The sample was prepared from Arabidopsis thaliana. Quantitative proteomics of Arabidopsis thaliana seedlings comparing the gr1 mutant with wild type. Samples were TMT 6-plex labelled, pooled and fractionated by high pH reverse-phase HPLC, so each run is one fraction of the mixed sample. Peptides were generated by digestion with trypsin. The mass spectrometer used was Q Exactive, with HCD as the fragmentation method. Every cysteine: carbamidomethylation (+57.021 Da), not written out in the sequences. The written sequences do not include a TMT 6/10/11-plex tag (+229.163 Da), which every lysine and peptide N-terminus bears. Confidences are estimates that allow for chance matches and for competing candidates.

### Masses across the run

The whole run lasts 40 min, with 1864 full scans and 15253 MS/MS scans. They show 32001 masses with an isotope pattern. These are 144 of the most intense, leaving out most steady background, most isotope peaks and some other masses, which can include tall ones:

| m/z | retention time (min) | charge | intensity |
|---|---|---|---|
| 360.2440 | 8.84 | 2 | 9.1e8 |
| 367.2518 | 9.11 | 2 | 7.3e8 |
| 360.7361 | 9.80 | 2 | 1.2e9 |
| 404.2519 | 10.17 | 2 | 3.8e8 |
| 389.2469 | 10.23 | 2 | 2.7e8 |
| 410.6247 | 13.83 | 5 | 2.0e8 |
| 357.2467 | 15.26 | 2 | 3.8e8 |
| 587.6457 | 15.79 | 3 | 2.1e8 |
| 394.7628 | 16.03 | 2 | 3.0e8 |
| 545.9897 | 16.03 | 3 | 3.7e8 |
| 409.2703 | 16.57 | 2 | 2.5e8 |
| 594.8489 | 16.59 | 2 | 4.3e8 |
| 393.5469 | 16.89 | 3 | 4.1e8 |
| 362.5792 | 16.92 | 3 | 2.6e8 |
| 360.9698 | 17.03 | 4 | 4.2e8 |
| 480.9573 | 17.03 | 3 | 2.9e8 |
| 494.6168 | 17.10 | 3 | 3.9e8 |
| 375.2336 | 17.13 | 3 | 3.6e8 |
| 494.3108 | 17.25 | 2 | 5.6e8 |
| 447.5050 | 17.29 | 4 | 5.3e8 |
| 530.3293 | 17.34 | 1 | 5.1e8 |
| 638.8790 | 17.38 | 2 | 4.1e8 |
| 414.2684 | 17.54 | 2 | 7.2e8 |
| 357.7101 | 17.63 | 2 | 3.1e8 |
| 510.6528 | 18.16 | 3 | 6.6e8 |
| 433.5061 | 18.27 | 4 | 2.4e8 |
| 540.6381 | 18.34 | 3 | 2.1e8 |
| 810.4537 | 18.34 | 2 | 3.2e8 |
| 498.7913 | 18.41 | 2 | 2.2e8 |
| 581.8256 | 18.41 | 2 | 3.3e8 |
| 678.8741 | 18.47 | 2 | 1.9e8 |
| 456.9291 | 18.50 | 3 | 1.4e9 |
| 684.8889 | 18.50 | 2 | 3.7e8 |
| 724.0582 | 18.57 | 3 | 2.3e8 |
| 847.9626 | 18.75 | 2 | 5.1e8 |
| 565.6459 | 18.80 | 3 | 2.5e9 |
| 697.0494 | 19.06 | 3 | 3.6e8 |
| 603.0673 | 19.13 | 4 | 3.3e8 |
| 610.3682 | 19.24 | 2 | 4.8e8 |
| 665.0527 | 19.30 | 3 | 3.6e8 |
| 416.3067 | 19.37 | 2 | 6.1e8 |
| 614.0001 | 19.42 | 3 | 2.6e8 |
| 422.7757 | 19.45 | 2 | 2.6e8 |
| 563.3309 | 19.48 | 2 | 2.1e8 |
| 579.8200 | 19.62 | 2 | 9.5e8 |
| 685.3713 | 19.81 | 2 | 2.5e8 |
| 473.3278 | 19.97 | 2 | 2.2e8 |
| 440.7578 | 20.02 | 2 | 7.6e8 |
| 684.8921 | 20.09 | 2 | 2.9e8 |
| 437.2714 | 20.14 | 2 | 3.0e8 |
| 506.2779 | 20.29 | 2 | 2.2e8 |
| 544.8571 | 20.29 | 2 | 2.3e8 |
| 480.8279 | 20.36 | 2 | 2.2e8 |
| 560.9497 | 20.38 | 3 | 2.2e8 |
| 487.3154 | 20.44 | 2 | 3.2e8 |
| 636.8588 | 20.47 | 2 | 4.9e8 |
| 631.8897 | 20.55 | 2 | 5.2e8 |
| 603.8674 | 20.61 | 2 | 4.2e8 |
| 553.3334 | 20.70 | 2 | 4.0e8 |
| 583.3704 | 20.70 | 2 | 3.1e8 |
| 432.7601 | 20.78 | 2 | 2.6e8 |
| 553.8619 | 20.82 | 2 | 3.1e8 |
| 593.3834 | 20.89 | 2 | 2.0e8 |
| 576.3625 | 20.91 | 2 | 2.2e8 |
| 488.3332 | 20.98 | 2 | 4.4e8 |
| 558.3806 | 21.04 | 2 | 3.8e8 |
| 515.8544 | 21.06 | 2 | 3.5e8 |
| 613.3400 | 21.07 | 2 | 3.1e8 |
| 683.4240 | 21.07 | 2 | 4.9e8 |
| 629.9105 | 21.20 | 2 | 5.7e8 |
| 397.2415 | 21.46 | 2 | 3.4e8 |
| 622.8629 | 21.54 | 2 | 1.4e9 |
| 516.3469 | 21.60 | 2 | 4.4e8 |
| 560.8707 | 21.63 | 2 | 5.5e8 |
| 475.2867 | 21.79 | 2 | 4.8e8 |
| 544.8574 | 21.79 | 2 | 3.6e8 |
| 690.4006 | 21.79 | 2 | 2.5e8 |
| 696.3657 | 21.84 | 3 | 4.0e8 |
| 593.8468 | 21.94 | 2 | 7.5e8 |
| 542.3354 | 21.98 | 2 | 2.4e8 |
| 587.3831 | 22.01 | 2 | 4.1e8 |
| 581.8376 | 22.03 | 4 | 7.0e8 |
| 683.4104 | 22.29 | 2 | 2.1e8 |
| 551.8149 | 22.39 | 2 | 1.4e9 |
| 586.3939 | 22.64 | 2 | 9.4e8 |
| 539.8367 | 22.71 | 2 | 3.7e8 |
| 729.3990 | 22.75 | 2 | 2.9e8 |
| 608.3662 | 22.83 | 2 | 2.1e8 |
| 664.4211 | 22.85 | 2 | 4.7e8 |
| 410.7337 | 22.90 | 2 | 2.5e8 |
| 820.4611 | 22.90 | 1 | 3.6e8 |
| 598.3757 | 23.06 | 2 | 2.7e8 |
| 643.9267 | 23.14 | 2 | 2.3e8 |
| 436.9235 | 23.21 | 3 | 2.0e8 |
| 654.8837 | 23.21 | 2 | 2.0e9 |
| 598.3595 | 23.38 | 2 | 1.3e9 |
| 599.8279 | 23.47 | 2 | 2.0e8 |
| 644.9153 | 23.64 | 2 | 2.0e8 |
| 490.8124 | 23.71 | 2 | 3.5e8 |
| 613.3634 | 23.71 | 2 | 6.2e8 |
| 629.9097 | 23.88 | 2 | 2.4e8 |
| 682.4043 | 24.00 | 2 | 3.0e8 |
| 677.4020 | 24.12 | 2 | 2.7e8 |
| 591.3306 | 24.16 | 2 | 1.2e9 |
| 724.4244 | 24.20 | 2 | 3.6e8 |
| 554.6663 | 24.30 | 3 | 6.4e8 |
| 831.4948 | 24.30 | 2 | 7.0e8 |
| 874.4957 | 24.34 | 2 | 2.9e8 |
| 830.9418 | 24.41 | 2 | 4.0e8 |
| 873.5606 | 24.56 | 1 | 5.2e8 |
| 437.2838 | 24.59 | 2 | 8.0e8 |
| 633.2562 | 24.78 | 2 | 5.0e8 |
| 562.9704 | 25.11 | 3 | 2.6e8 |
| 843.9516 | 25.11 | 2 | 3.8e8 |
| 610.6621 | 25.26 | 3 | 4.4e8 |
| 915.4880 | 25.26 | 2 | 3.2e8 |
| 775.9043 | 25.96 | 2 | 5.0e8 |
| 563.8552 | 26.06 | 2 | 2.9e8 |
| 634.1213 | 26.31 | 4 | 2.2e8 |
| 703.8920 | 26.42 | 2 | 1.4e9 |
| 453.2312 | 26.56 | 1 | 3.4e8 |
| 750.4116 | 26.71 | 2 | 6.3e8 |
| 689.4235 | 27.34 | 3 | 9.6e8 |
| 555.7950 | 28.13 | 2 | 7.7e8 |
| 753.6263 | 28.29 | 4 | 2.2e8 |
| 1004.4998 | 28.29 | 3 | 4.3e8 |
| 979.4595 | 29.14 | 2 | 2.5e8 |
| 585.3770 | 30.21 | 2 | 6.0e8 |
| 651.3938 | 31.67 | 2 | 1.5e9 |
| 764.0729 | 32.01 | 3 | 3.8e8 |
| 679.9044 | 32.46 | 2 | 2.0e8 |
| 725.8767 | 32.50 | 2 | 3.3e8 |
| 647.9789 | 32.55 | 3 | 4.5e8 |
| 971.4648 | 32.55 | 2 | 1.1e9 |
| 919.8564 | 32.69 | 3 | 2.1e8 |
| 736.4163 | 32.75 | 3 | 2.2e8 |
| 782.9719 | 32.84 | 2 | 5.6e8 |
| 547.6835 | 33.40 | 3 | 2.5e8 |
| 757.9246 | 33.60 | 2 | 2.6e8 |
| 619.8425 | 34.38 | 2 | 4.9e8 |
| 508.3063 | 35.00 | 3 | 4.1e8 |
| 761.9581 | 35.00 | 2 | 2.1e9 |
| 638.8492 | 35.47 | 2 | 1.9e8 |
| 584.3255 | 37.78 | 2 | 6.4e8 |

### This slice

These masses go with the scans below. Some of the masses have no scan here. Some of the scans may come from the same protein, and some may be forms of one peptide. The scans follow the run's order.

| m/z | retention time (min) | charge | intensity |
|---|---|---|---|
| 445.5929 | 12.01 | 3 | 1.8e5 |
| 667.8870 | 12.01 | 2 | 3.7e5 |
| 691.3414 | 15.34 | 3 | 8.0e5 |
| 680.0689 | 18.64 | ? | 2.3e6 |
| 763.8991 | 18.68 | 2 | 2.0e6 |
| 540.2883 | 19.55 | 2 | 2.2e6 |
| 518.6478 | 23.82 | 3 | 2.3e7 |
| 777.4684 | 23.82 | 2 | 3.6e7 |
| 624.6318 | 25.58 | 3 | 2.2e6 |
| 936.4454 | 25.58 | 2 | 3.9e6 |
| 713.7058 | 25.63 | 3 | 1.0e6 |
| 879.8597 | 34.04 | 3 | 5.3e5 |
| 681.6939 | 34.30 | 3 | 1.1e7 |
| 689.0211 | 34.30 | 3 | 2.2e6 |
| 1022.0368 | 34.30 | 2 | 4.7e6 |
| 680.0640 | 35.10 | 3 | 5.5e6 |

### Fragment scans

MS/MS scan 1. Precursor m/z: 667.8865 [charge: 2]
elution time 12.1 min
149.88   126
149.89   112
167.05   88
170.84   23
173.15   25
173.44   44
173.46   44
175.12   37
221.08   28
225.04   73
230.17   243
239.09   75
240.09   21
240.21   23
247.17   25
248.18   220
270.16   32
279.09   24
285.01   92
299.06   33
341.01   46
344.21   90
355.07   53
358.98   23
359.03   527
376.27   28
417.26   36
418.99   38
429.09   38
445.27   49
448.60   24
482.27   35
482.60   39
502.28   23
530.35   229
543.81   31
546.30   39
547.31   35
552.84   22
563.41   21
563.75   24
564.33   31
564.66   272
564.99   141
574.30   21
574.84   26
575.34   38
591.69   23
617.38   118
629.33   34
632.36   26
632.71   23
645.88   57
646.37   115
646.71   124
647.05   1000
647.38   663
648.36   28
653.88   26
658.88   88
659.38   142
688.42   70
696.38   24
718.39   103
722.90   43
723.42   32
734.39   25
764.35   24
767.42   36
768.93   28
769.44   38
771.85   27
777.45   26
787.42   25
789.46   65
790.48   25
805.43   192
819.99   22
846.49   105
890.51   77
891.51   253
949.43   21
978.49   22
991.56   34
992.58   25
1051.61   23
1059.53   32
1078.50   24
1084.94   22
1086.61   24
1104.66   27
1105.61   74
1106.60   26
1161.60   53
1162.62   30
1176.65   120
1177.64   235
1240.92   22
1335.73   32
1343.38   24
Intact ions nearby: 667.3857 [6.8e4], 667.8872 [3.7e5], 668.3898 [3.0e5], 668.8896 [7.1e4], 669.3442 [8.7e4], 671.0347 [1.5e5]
Labelled peaks: {"376.27": "y1 +K", "530.35": "y3 +PG", "617.38": "y4 +S", "688.42": "y5 +A", "789.46": "y6 +T", "890.51": "y7 +T", "991.56": "y8 +T", "344.21": "b1 +N", "445.27": "b2 +T", "546.30": "b3 +T", "718.39": "b5 +TA", "805.43": "b6 +S", "629.33": "b4-H2O", "787.42": "b6-H2O", "417.26": "a2", "658.88": "p-H2O^2", "659.38": "p-NH3^2", "230.17": "tag ion"}
Matches:
- NTTTASPGK [confident]
From: SIT4 phosphatase-associated family protein (At3g45190, F4J5I0)

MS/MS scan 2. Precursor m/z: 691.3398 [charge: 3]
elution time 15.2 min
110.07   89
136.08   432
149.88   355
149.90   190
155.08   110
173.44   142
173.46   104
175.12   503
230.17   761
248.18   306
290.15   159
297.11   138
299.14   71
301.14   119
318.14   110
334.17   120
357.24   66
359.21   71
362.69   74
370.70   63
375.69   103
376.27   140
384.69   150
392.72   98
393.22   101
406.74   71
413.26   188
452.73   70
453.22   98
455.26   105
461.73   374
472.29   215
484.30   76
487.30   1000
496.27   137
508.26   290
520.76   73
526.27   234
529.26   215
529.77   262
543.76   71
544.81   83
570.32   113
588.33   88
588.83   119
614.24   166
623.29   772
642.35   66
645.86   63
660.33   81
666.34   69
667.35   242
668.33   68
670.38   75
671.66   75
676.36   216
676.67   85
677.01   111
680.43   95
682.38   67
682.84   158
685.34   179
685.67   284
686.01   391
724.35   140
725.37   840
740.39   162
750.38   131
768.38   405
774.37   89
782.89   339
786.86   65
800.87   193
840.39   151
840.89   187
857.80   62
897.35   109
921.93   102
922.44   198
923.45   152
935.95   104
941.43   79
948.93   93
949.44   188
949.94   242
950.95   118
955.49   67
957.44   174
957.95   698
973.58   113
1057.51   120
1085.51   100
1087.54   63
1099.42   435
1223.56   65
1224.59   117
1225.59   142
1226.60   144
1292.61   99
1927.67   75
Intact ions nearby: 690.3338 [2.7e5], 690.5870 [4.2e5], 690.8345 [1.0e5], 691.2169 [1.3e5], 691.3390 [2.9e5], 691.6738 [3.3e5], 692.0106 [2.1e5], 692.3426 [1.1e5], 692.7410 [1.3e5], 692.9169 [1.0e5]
Labelled peaks: {"175.12": "y1 +R", "472.29": "y4 +PTV", "973.58": "y7 +GSK", "487.30": "y7^2", "544.81": "y8^2 +D", "588.33": "y9^2 +S", "725.37": "y11^2 +CN", "782.89": "y12^2 +N(+0.98)", "840.39": "y13^2 +D", "508.26": "b2 +YD", "623.29": "b3 +N(+0.98)", "897.35": "b5 +CN", "1099.42": "b7 +SD", "800.87": "b10^2 +GSK", "949.44": "b13^2 +PTV", "455.26": "y4-NH3", "774.37": "y12-NH3^2", "840.89": "b11-NH3^2", "685.34": "p-H2O^3", "685.67": "p-NH3^3", "136.08": "imm Y", "230.17": "tag ion", "588.83": "y9^2 M+1", "686.01": "p-NH3^3 M+1", "949.94": "b13^2 M+1"}
Matches:
- YDN(+0.98)CNSDGSKPTVR [confident]
From: Alpha-galactosidase 1 (AGAL1, Q9FT97)

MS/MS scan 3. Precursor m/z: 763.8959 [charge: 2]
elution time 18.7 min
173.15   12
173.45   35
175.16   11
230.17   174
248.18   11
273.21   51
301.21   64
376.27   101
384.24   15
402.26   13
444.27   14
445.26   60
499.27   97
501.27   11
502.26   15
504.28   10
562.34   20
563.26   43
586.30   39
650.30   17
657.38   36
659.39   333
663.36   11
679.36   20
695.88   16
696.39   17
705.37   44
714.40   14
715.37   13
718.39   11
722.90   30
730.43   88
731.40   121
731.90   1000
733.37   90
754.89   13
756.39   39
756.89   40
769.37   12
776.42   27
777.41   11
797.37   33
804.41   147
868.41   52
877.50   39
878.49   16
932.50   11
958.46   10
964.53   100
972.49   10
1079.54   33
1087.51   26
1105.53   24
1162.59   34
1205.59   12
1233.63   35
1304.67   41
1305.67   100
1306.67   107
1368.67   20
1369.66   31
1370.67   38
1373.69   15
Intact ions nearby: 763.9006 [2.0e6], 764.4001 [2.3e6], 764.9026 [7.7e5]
Labelled peaks: {"376.27": "y1 +K", "562.34": "y3 +GE", "659.39": "y4 +P", "730.43": "y5 +A", "877.50": "y6 +F", "964.53": "y7 +S", "1079.54": "y8 +D", "301.21": "b1 +A", "563.26": "b3 +M(+15.99)D", "650.30": "b4 +S", "797.37": "b5 +F", "868.41": "b6 +A", "1162.59": "y9-CH4SO", "499.27": "b3-CH4SO", "586.30": "b4-CH4SO", "733.37": "b5-CH4SO", "804.41": "b6-CH4SO", "273.21": "a1", "731.90": "p-CH4SO^2", "754.89": "p-H2O^2", "230.17": "tag ion"}
Matches:
- AM(+15.99)DSFAPGEK [confident]
From: Acetyl-coenzyme A carboxylase carboxyl transferase subunit beta, chloroplastic (accD, P56765)

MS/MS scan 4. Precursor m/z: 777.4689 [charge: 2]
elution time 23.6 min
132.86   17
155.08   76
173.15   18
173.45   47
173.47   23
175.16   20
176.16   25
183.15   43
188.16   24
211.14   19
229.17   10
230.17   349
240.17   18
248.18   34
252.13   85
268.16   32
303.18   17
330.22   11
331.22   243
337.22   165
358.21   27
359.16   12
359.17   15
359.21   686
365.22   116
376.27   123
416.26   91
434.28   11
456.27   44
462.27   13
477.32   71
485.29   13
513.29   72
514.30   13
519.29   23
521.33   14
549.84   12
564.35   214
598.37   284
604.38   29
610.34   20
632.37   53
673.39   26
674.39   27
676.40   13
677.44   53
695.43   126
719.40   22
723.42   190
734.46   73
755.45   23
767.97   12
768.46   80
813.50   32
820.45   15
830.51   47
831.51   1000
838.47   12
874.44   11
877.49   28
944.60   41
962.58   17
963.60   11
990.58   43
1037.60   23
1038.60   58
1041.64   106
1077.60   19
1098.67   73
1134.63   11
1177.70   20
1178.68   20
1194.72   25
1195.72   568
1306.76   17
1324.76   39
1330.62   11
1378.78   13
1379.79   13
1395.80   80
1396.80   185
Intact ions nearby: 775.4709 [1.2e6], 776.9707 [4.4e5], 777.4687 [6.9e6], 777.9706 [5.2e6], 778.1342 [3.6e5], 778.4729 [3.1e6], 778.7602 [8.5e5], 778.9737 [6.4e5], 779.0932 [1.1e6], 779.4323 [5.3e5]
Labelled peaks: {"376.27": "y1 +K", "477.32": "y2 +T", "564.35": "y3 +S", "677.44": "y4 +I", "734.46": "y5 +G", "831.51": "y6 +P", "416.26": "y6^2", "944.60": "y7 +L", "1041.64": "y8 +P", "521.33": "y8^2", "1098.67": "y9 +G", "549.84": "y9^2", "1195.72": "y10 +P", "598.37": "y10^2", "359.21": "b1 +E", "456.27": "b2 +P", "513.29": "b3 +G", "610.34": "b4 +P", "723.42": "b5 +L", "877.49": "b7 +PG", "990.58": "b8 +I", "813.50": "y6-H2O", "331.22": "a1", "485.29": "a3", "695.43": "a5", "962.58": "a8", "768.46": "p-H2O^2", "155.08": "int PG", "183.15": "int PL-CO", "211.14": "int PL", "252.13": "int PGP", "268.16": "int GPL", "365.22": "int PGPL", "462.27": "int PGPLP", "519.29": "int PGPLPG", "230.17": "tag ion"}
Matches:
- EPGPLPGISTK [confident]
From: Probable lactoylglutathione lyase, chloroplastic (At1g67280, Q8W593)

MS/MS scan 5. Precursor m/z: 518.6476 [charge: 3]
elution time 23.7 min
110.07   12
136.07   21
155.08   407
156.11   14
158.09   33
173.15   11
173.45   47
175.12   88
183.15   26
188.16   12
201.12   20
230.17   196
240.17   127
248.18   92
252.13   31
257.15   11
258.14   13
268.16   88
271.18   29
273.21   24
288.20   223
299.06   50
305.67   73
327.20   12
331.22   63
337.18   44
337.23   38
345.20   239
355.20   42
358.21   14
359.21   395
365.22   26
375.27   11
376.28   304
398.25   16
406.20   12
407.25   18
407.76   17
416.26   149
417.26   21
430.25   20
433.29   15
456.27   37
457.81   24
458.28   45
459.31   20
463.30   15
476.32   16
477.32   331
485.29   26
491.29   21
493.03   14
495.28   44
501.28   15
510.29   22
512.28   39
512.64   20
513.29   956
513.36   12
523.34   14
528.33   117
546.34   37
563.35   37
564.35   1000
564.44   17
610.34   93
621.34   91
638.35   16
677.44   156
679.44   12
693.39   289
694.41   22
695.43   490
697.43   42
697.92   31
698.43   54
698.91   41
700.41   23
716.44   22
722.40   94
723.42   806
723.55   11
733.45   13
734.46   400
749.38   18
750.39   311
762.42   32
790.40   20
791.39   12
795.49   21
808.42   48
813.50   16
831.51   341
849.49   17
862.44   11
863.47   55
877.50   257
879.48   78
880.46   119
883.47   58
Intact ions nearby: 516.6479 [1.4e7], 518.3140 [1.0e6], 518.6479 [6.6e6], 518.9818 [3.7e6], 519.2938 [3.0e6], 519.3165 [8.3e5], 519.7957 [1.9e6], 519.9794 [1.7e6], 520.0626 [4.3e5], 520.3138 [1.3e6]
The same neutral mass as scan 4, in a different charge state and at about the same time. The peaks in common include that scan's b7, y1, y2, y3, y4, y5, y6 and y6^2.
Labelled peaks: {"376.28": "y1 +K", "477.32": "y2 +T", "564.35": "y3 +S", "677.44": "y4 +I", "734.46": "y5 +G", "831.51": "y6 +P", "416.26": "y6^2", "359.21": "b1 +E", "456.27": "b2 +P", "513.29": "b3 +G", "610.34": "b4 +P", "723.42": "b5 +L", "877.50": "b7 +PG", "459.31": "y2-H2O", "546.34": "y3-H2O", "716.44": "y5-H2O", "813.50": "y6-H2O", "407.25": "y6-H2O^2", "495.28": "b3-H2O", "331.22": "a1", "485.29": "a3", "695.43": "a5", "155.08": "int PG", "201.12": "int IS", "252.13": "int PGP", "258.14": "int GIS", "268.16": "int GPL", "355.20": "int PGIS", "365.22": "int PGPL", "230.17": "tag ion"}
Matches:
- EPGPLPGISTK [confident]
From: Probable lactoylglutathione lyase, chloroplastic (At1g67280, Q8W593)

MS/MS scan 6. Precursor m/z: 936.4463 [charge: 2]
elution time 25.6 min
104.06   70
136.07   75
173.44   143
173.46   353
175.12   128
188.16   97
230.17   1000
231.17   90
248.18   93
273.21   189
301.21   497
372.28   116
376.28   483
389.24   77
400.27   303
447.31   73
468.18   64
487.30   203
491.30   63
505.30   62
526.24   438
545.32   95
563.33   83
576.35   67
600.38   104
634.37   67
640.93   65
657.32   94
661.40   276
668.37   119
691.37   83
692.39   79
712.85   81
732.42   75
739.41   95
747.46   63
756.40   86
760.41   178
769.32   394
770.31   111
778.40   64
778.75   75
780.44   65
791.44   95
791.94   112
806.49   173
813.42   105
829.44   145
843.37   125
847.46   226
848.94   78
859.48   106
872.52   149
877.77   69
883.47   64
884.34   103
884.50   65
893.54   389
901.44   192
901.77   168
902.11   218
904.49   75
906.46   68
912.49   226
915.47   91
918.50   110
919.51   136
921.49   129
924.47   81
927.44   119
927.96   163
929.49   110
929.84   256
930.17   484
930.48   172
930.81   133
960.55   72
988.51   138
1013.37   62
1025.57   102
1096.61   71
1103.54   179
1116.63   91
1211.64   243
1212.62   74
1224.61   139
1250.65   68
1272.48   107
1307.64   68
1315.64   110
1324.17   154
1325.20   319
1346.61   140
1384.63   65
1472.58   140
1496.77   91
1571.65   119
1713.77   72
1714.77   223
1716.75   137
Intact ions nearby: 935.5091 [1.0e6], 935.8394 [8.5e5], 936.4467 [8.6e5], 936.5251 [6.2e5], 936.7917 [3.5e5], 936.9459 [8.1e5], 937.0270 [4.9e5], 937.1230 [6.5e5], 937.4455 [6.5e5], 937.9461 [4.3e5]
Labelled peaks: {"175.12": "y1 +R", "526.24": "y4 +YMG", "769.32": "y6 +QD", "884.34": "y7 +D", "1013.37": "y8 +E", "1272.48": "y10 +CV", "1472.58": "y12 +SL", "1571.65": "y13 +V", "301.21": "b1 +A", "400.27": "b2 +V", "487.30": "b3 +S", "600.38": "b4 +L", "760.41": "b5 +C", "859.48": "b6 +V", "988.51": "b7 +E", "1103.54": "b8 +D", "1346.61": "b10 +QD", "273.21": "a1", "372.28": "a2", "732.42": "a5", "927.44": "p-H2O^2", "136.07": "imm Y"}
Matches:
- AVSLCVEDQDYMGR [confident]
From: Pyrophosphate--fructose 6-phosphate 1-phosphotransferase subunit alpha 1 (PFP-ALPHA1, Q9SYP2)

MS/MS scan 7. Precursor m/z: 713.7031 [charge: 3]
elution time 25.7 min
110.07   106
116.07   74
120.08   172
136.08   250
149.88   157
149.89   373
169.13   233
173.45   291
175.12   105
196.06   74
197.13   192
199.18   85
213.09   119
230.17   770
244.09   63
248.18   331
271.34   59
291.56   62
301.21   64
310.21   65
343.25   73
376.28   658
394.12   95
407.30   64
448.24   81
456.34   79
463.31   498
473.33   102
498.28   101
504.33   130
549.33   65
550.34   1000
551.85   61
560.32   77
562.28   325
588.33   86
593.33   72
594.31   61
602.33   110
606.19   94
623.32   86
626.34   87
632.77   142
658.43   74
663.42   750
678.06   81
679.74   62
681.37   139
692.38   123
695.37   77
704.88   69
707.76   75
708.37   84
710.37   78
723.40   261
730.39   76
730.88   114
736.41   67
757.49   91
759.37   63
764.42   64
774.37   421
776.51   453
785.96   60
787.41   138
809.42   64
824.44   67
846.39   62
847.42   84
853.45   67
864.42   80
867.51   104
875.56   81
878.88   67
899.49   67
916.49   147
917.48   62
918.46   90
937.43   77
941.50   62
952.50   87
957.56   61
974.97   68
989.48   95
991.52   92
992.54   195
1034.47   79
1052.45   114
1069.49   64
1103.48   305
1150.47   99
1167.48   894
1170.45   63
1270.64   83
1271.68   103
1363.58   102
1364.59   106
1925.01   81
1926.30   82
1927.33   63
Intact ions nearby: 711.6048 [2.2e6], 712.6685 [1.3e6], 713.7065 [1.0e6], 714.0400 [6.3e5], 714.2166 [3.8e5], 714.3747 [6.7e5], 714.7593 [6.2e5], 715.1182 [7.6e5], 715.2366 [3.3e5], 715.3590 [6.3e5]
Labelled peaks: {"376.28": "y1 +K", "463.31": "y2 +S", "550.34": "y3 +S", "663.42": "y4 +L", "776.51": "y5 +I", "301.21": "b1 +A", "448.24": "b2 +M(+15.99)", "562.28": "b3 +N", "774.37": "b5 +PD", "937.43": "b6 +Y", "1052.45": "b7 +D", "1167.48": "b8 +D", "593.33": "y9-NH3^2", "710.37": "b5-CH4SO", "1103.48": "b8-CH4SO", "310.21": "int PVI", "394.12": "int DYD", "136.08": "imm Y", "230.17": "tag ion"}
Matches:
- AM(+15.99)NPDYDDPVILSSK [confident]
From: Developmentally-regulated G-protein 3 (DRG3, Q9SVA6)

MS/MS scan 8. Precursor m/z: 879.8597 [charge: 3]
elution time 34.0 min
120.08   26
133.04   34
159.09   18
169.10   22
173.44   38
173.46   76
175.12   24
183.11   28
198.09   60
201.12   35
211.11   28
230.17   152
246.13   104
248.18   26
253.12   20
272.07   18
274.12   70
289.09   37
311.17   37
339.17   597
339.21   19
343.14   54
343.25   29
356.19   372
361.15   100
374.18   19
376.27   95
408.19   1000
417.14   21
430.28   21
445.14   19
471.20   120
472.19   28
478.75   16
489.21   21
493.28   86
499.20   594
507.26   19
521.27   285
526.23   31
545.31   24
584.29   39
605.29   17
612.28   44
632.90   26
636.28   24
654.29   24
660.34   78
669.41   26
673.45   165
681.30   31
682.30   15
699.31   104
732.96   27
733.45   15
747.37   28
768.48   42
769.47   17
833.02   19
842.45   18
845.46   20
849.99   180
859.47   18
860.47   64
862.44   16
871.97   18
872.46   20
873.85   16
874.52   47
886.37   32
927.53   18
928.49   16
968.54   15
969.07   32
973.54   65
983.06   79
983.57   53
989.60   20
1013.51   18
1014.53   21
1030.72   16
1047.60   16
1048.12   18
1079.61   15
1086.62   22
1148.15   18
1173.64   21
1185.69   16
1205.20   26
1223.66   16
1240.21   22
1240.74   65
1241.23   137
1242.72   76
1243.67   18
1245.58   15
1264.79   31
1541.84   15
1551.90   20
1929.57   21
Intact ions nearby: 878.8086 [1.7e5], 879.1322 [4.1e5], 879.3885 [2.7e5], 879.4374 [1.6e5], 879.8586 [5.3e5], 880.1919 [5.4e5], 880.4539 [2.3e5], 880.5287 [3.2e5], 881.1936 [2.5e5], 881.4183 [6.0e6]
Labelled peaks: {"376.27": "y1 +K", "673.45": "y4 +PSL", "1264.79": "y7 +SFK", "632.90": "y7^2", "732.96": "y9^2 +SI", "833.02": "y11^2 +LS", "989.60": "y14^2 +SLL", "1148.15": "y17^2 +SDD", "343.25": "b1 +L", "430.28": "b2 +S", "545.31": "b3 +D", "660.34": "b4 +D", "747.37": "b5 +S", "860.47": "b6 +L", "973.54": "b7 +L", "1086.62": "b8 +L", "1173.64": "b9 +S", "983.06": "b14^2", "842.45": "b6-H2O", "873.85": "p-H2O^3", "120.08": "imm F", "230.17": "tag ion"}
Matches:
- LSDDSLLLSSISFKPSLK [fairly confident]
From: Ubiquitin-like domain-containing CTD phosphatase (At4g06599, Q8W3M6)

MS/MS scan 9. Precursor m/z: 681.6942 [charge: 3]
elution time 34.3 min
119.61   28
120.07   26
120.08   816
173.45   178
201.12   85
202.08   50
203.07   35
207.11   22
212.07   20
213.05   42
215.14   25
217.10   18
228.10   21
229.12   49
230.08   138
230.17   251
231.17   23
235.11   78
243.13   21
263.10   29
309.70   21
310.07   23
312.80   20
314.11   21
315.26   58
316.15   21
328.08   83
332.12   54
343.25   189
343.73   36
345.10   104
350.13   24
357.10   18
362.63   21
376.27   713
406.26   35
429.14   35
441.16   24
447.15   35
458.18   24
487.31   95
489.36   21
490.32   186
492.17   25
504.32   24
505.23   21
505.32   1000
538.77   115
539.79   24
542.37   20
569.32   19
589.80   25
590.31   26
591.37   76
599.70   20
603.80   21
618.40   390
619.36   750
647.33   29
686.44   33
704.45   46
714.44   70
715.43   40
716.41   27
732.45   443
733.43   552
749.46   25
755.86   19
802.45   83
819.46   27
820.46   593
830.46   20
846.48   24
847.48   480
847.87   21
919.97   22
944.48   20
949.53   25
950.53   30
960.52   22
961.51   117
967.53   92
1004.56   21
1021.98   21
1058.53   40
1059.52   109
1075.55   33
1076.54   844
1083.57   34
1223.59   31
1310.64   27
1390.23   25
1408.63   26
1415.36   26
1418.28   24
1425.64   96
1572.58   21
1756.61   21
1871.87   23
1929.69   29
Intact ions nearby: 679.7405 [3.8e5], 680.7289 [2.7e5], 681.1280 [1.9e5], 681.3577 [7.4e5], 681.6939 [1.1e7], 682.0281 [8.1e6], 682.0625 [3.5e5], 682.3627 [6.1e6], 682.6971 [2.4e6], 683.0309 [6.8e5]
Labelled peaks: {"376.27": "y1 +K", "505.32": "y2 +E", "618.40": "y3 +L", "309.70": "y3^2", "733.43": "y4 +D", "820.46": "y5 +S", "967.53": "y6 +F", "343.25": "b1 +I", "490.32": "b2 +F", "619.36": "b3 +E", "732.45": "b4 +I", "847.48": "b5 +D", "1076.54": "b7 +ND", "1310.64": "b9 +FS", "487.31": "y2-H2O", "802.45": "y5-H2O", "589.80": "y8-H2O^2", "714.44": "b4-H2O", "1058.53": "b7-H2O", "1059.52": "b7-NH3", "1408.63": "b10-NH3", "315.26": "a1", "591.37": "a3", "704.45": "a4", "201.12": "int ID-CO", "202.08": "int DN-CO", "203.07": "int SD", "207.11": "int FS-CO", "215.14": "int EI-CO", "229.12": "int ID", "230.08": "int DN", "235.11": "int FS", "243.13": "int EI", "263.10": "int DF", "316.15": "int SDL", "332.12": "int DFS-H2O", "345.10": "int DND", "350.13": "int DFS", "458.18": "int IDND", "492.17": "int DNDF", "505.23": "int FEID", "120.08": "imm F", "230.17": "tag ion", "231.17": "tag ion M+1"}
Matches:
- IFEIDNDFSDLEK [confident]
From: Acetyl-coenzyme A carboxylase carboxyl transferase subunit beta, chloroplastic (accD, P56765)

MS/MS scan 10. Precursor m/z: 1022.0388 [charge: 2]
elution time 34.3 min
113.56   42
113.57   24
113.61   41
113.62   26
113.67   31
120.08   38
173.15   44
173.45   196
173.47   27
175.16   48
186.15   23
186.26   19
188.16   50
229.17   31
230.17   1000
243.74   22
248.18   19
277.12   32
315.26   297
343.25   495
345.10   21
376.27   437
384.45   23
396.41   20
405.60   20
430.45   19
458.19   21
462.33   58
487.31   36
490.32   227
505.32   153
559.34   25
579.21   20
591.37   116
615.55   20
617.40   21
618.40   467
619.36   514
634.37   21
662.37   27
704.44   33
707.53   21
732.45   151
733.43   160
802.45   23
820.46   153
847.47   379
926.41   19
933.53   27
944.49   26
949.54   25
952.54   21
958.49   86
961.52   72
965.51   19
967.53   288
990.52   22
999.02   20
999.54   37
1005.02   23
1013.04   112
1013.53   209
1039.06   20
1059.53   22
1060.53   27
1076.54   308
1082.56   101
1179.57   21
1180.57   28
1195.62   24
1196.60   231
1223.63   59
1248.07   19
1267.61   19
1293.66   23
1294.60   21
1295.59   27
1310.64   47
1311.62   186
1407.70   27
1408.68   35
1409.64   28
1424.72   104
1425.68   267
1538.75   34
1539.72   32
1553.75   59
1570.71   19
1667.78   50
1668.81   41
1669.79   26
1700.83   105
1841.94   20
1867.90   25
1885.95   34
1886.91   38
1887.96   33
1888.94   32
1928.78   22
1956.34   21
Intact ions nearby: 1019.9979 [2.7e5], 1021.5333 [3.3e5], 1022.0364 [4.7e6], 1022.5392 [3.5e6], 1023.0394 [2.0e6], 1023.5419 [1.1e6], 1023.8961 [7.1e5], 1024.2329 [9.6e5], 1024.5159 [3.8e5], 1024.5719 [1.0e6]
Same neutral mass as scan 9, at another charge and at about the same time. Recurring here: that scan's b7, b9, y1, y2, y3, y4, y5 and y6.
Labelled peaks: {"376.27": "y1 +K", "505.32": "y2 +E", "618.40": "y3 +L", "733.43": "y4 +D", "820.46": "y5 +S", "967.53": "y6 +F", "1082.56": "y7 +D", "1196.60": "y8 +N", "1311.62": "y9 +D", "1424.72": "y10 +I", "1553.75": "y11 +E", "1700.83": "y12 +F", "343.25": "b1 +I", "490.32": "b2 +F", "619.36": "b3 +E", "732.45": "b4 +I", "847.47": "b5 +D", "961.52": "b6 +N", "1076.54": "b7 +D", "1223.63": "b8 +F", "1310.64": "b9 +S", "1425.68": "b10 +D", "1538.75": "b11 +L", "1667.78": "b12 +E", "487.31": "y2-H2O", "802.45": "y5-H2O", "1179.57": "y8-NH3", "1294.60": "y9-NH3", "944.49": "b6-NH3", "1059.53": "b7-NH3", "315.26": "a1", "462.33": "a2", "591.37": "a3", "1195.62": "a8", "1013.04": "p-H2O^2", "1013.53": "p-NH3^2", "277.12": "int FE", "345.10": "int DND", "458.19": "int IDND", "120.08": "imm F", "230.17": "tag ion", "1060.53": "b7-NH3 M+1", "1180.57": "y8-NH3 M+1"}
Matches:
- IFEIDNDFSDLEK [confident]
From: Acetyl-coenzyme A carboxylase carboxyl transferase subunit beta, chloroplastic (accD, P56765)

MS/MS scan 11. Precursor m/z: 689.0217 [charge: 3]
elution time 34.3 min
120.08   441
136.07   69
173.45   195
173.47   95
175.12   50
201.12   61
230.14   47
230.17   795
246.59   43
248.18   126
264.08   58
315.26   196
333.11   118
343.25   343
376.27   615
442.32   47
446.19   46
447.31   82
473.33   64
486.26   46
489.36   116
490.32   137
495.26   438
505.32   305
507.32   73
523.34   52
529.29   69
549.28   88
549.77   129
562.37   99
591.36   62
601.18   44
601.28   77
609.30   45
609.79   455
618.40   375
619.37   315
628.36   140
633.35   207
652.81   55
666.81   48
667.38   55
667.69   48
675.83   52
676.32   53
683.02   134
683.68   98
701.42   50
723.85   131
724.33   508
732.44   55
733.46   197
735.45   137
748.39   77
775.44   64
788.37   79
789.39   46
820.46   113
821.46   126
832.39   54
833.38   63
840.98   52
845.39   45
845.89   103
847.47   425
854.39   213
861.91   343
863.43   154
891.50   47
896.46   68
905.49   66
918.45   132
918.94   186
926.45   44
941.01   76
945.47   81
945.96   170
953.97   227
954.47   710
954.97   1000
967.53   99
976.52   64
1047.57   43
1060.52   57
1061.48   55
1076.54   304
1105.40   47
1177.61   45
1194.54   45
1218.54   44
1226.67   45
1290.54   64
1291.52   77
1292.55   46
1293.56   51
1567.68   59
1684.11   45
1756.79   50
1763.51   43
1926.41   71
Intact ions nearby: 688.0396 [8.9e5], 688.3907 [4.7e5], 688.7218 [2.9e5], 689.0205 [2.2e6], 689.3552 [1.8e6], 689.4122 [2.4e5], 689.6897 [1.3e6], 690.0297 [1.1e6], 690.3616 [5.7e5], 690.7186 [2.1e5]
Compared with scan 10, this peptide measures about 21.98 Da heavier. Shared peaks include that scan's b3, b4, b5, y1, y2, y3, y5 and y6.
Labelled peaks: {"376.27": "y1 +K", "505.32": "y2 +E", "618.40": "y3 +L", "820.46": "y5 +SD", "967.53": "y6 +F", "609.79": "y8^2 +ND(+21.98)", "723.85": "y10^2 +ID", "788.37": "y11^2 +E", "861.91": "y12^2 +F", "343.25": "b1 +I", "490.32": "b2 +F", "619.37": "b3 +E", "732.44": "b4 +I", "847.47": "b5 +D", "601.28": "y8-NH3^2", "315.26": "a1", "591.36": "a3", "683.02": "p-H2O^3", "120.08": "imm F", "230.17": "tag ion"}
Matches:
- IFEIDNDFSDLEK with a sodium ion in place of a proton (+21.982 Da); the site is not settled [fairly confident]
From: Acetyl-coenzyme A carboxylase carboxyl transferase subunit beta, chloroplastic (accD, P56765)

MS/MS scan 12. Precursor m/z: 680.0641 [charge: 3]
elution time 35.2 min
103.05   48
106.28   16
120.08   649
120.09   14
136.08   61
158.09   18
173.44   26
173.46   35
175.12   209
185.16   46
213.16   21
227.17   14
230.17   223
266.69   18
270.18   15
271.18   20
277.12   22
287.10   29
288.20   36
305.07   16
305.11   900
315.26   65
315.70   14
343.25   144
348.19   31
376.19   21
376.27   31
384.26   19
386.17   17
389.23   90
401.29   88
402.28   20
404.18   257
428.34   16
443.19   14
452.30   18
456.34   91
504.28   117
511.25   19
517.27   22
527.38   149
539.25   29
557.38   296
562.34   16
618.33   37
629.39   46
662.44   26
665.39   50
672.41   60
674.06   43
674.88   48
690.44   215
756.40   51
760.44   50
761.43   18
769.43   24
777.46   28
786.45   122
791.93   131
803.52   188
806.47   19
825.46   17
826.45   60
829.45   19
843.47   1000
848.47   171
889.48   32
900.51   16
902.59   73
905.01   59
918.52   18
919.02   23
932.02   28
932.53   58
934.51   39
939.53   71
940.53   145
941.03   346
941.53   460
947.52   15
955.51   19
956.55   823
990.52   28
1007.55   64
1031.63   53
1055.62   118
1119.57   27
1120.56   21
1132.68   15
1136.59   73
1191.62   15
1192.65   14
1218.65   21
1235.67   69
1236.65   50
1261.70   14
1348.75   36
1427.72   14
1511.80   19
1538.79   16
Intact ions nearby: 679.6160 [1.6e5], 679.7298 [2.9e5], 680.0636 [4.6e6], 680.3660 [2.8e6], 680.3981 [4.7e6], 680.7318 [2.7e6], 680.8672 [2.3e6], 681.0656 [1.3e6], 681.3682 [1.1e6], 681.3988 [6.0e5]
Labelled peaks: {"175.12": "y1 +R", "266.69": "y2^2 +K", "777.46": "y4 +MN", "389.23": "y4^2", "1007.55": "y6 +TE", "504.28": "y6^2", "1136.59": "y7 +E", "1235.67": "y8 +V", "618.33": "y8^2", "1348.75": "y9 +L", "674.88": "y9^2", "1511.80": "y10 +Y", "756.40": "y10^2", "791.93": "y11^2 +A", "848.47": "y12^2 +L", "343.25": "b1 +L", "456.34": "b2 +L", "527.38": "b3 +A", "690.44": "b4 +Y", "803.52": "b5 +L", "902.59": "b6 +V", "1031.63": "b7 +E", "1132.68": "b8 +T", "1261.70": "b9 +E", "932.53": "b12^2 +MNK", "158.09": "y1-NH3", "629.39": "y3-NH3", "760.44": "y4-NH3", "889.48": "y5-NH3", "990.52": "y6-NH3", "1119.57": "y7-NH3", "1218.65": "y8-NH3", "315.26": "a1", "428.34": "a2", "674.06": "p-H2O^3", "348.19": "int LAY", "136.08": "imm Y", "230.17": "tag ion"}
Matches:
- LLAYLVETEMNKR [confident]
From: Pyrophosphate--fructose 6-phosphate 1-phosphotransferase subunit alpha 1 (PFP-ALPHA1, Q9SYP2) (or a close relative)

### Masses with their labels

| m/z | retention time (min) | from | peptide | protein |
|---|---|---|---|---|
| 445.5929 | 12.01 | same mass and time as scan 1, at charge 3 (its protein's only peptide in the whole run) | NTTTASPGK | SIT4 phosphatase-associated family protein (F4J5I0) (rests on one peptide) |
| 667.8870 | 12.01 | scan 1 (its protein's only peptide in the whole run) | NTTTASPGK | SIT4 phosphatase-associated family protein (F4J5I0) (rests on one peptide) |
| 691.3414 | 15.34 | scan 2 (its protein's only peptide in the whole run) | YDN(+0.98)CNSDGSKPTVR | AGAL1 (rests on one peptide) |
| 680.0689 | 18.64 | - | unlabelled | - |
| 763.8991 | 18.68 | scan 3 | AM(+15.99)DSFAPGEK | accD |
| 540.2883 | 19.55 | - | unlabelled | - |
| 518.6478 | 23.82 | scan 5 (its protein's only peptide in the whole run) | EPGPLPGISTK | At1g67280 (rests on one peptide) |
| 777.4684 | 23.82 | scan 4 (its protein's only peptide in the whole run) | EPGPLPGISTK | At1g67280 (rests on one peptide) |
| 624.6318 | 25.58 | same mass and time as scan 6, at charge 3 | AVSLCVEDQDYMGR | PFP-ALPHA1 |
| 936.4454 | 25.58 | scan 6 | AVSLCVEDQDYMGR | PFP-ALPHA1 |
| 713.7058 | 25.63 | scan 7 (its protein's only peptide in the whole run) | AM(+15.99)NPDYDDPVILSSK | DRG3 (rests on one peptide) |
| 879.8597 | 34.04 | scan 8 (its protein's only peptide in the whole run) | LSDDSLLLSSISFKPSLK | At4g06599 (rests on one peptide) |
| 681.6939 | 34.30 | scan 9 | IFEIDNDFSDLEK | accD |
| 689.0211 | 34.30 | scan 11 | IFEIDNDFSDLEK with a sodium ion in place of a proton (+21.982 Da) (unlocalised) | accD |
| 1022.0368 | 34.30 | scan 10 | IFEIDNDFSDLEK | accD |
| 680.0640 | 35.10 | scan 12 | LLAYLVETEMNKR | PFP-ALPHA1 (or a close relative) |

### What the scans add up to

- Scans 3, 9, 10 and 11: 2 peptides of Acetyl-coenzyme A carboxylase carboxyl transferase subunit beta, chloroplastic (accD, P56765). These scans cover residues 24-33 and 104-116 of its 488 residues.
- Scans 6 and 12: 2 peptides of Pyrophosphate--fructose 6-phosphate 1-phosphotransferase subunit alpha 1 (PFP-ALPHA1, Q9SYP2). These scans cover residues 398-410 and 554-567 of its 614 residues. 1 of the peptides could also come from a close relative.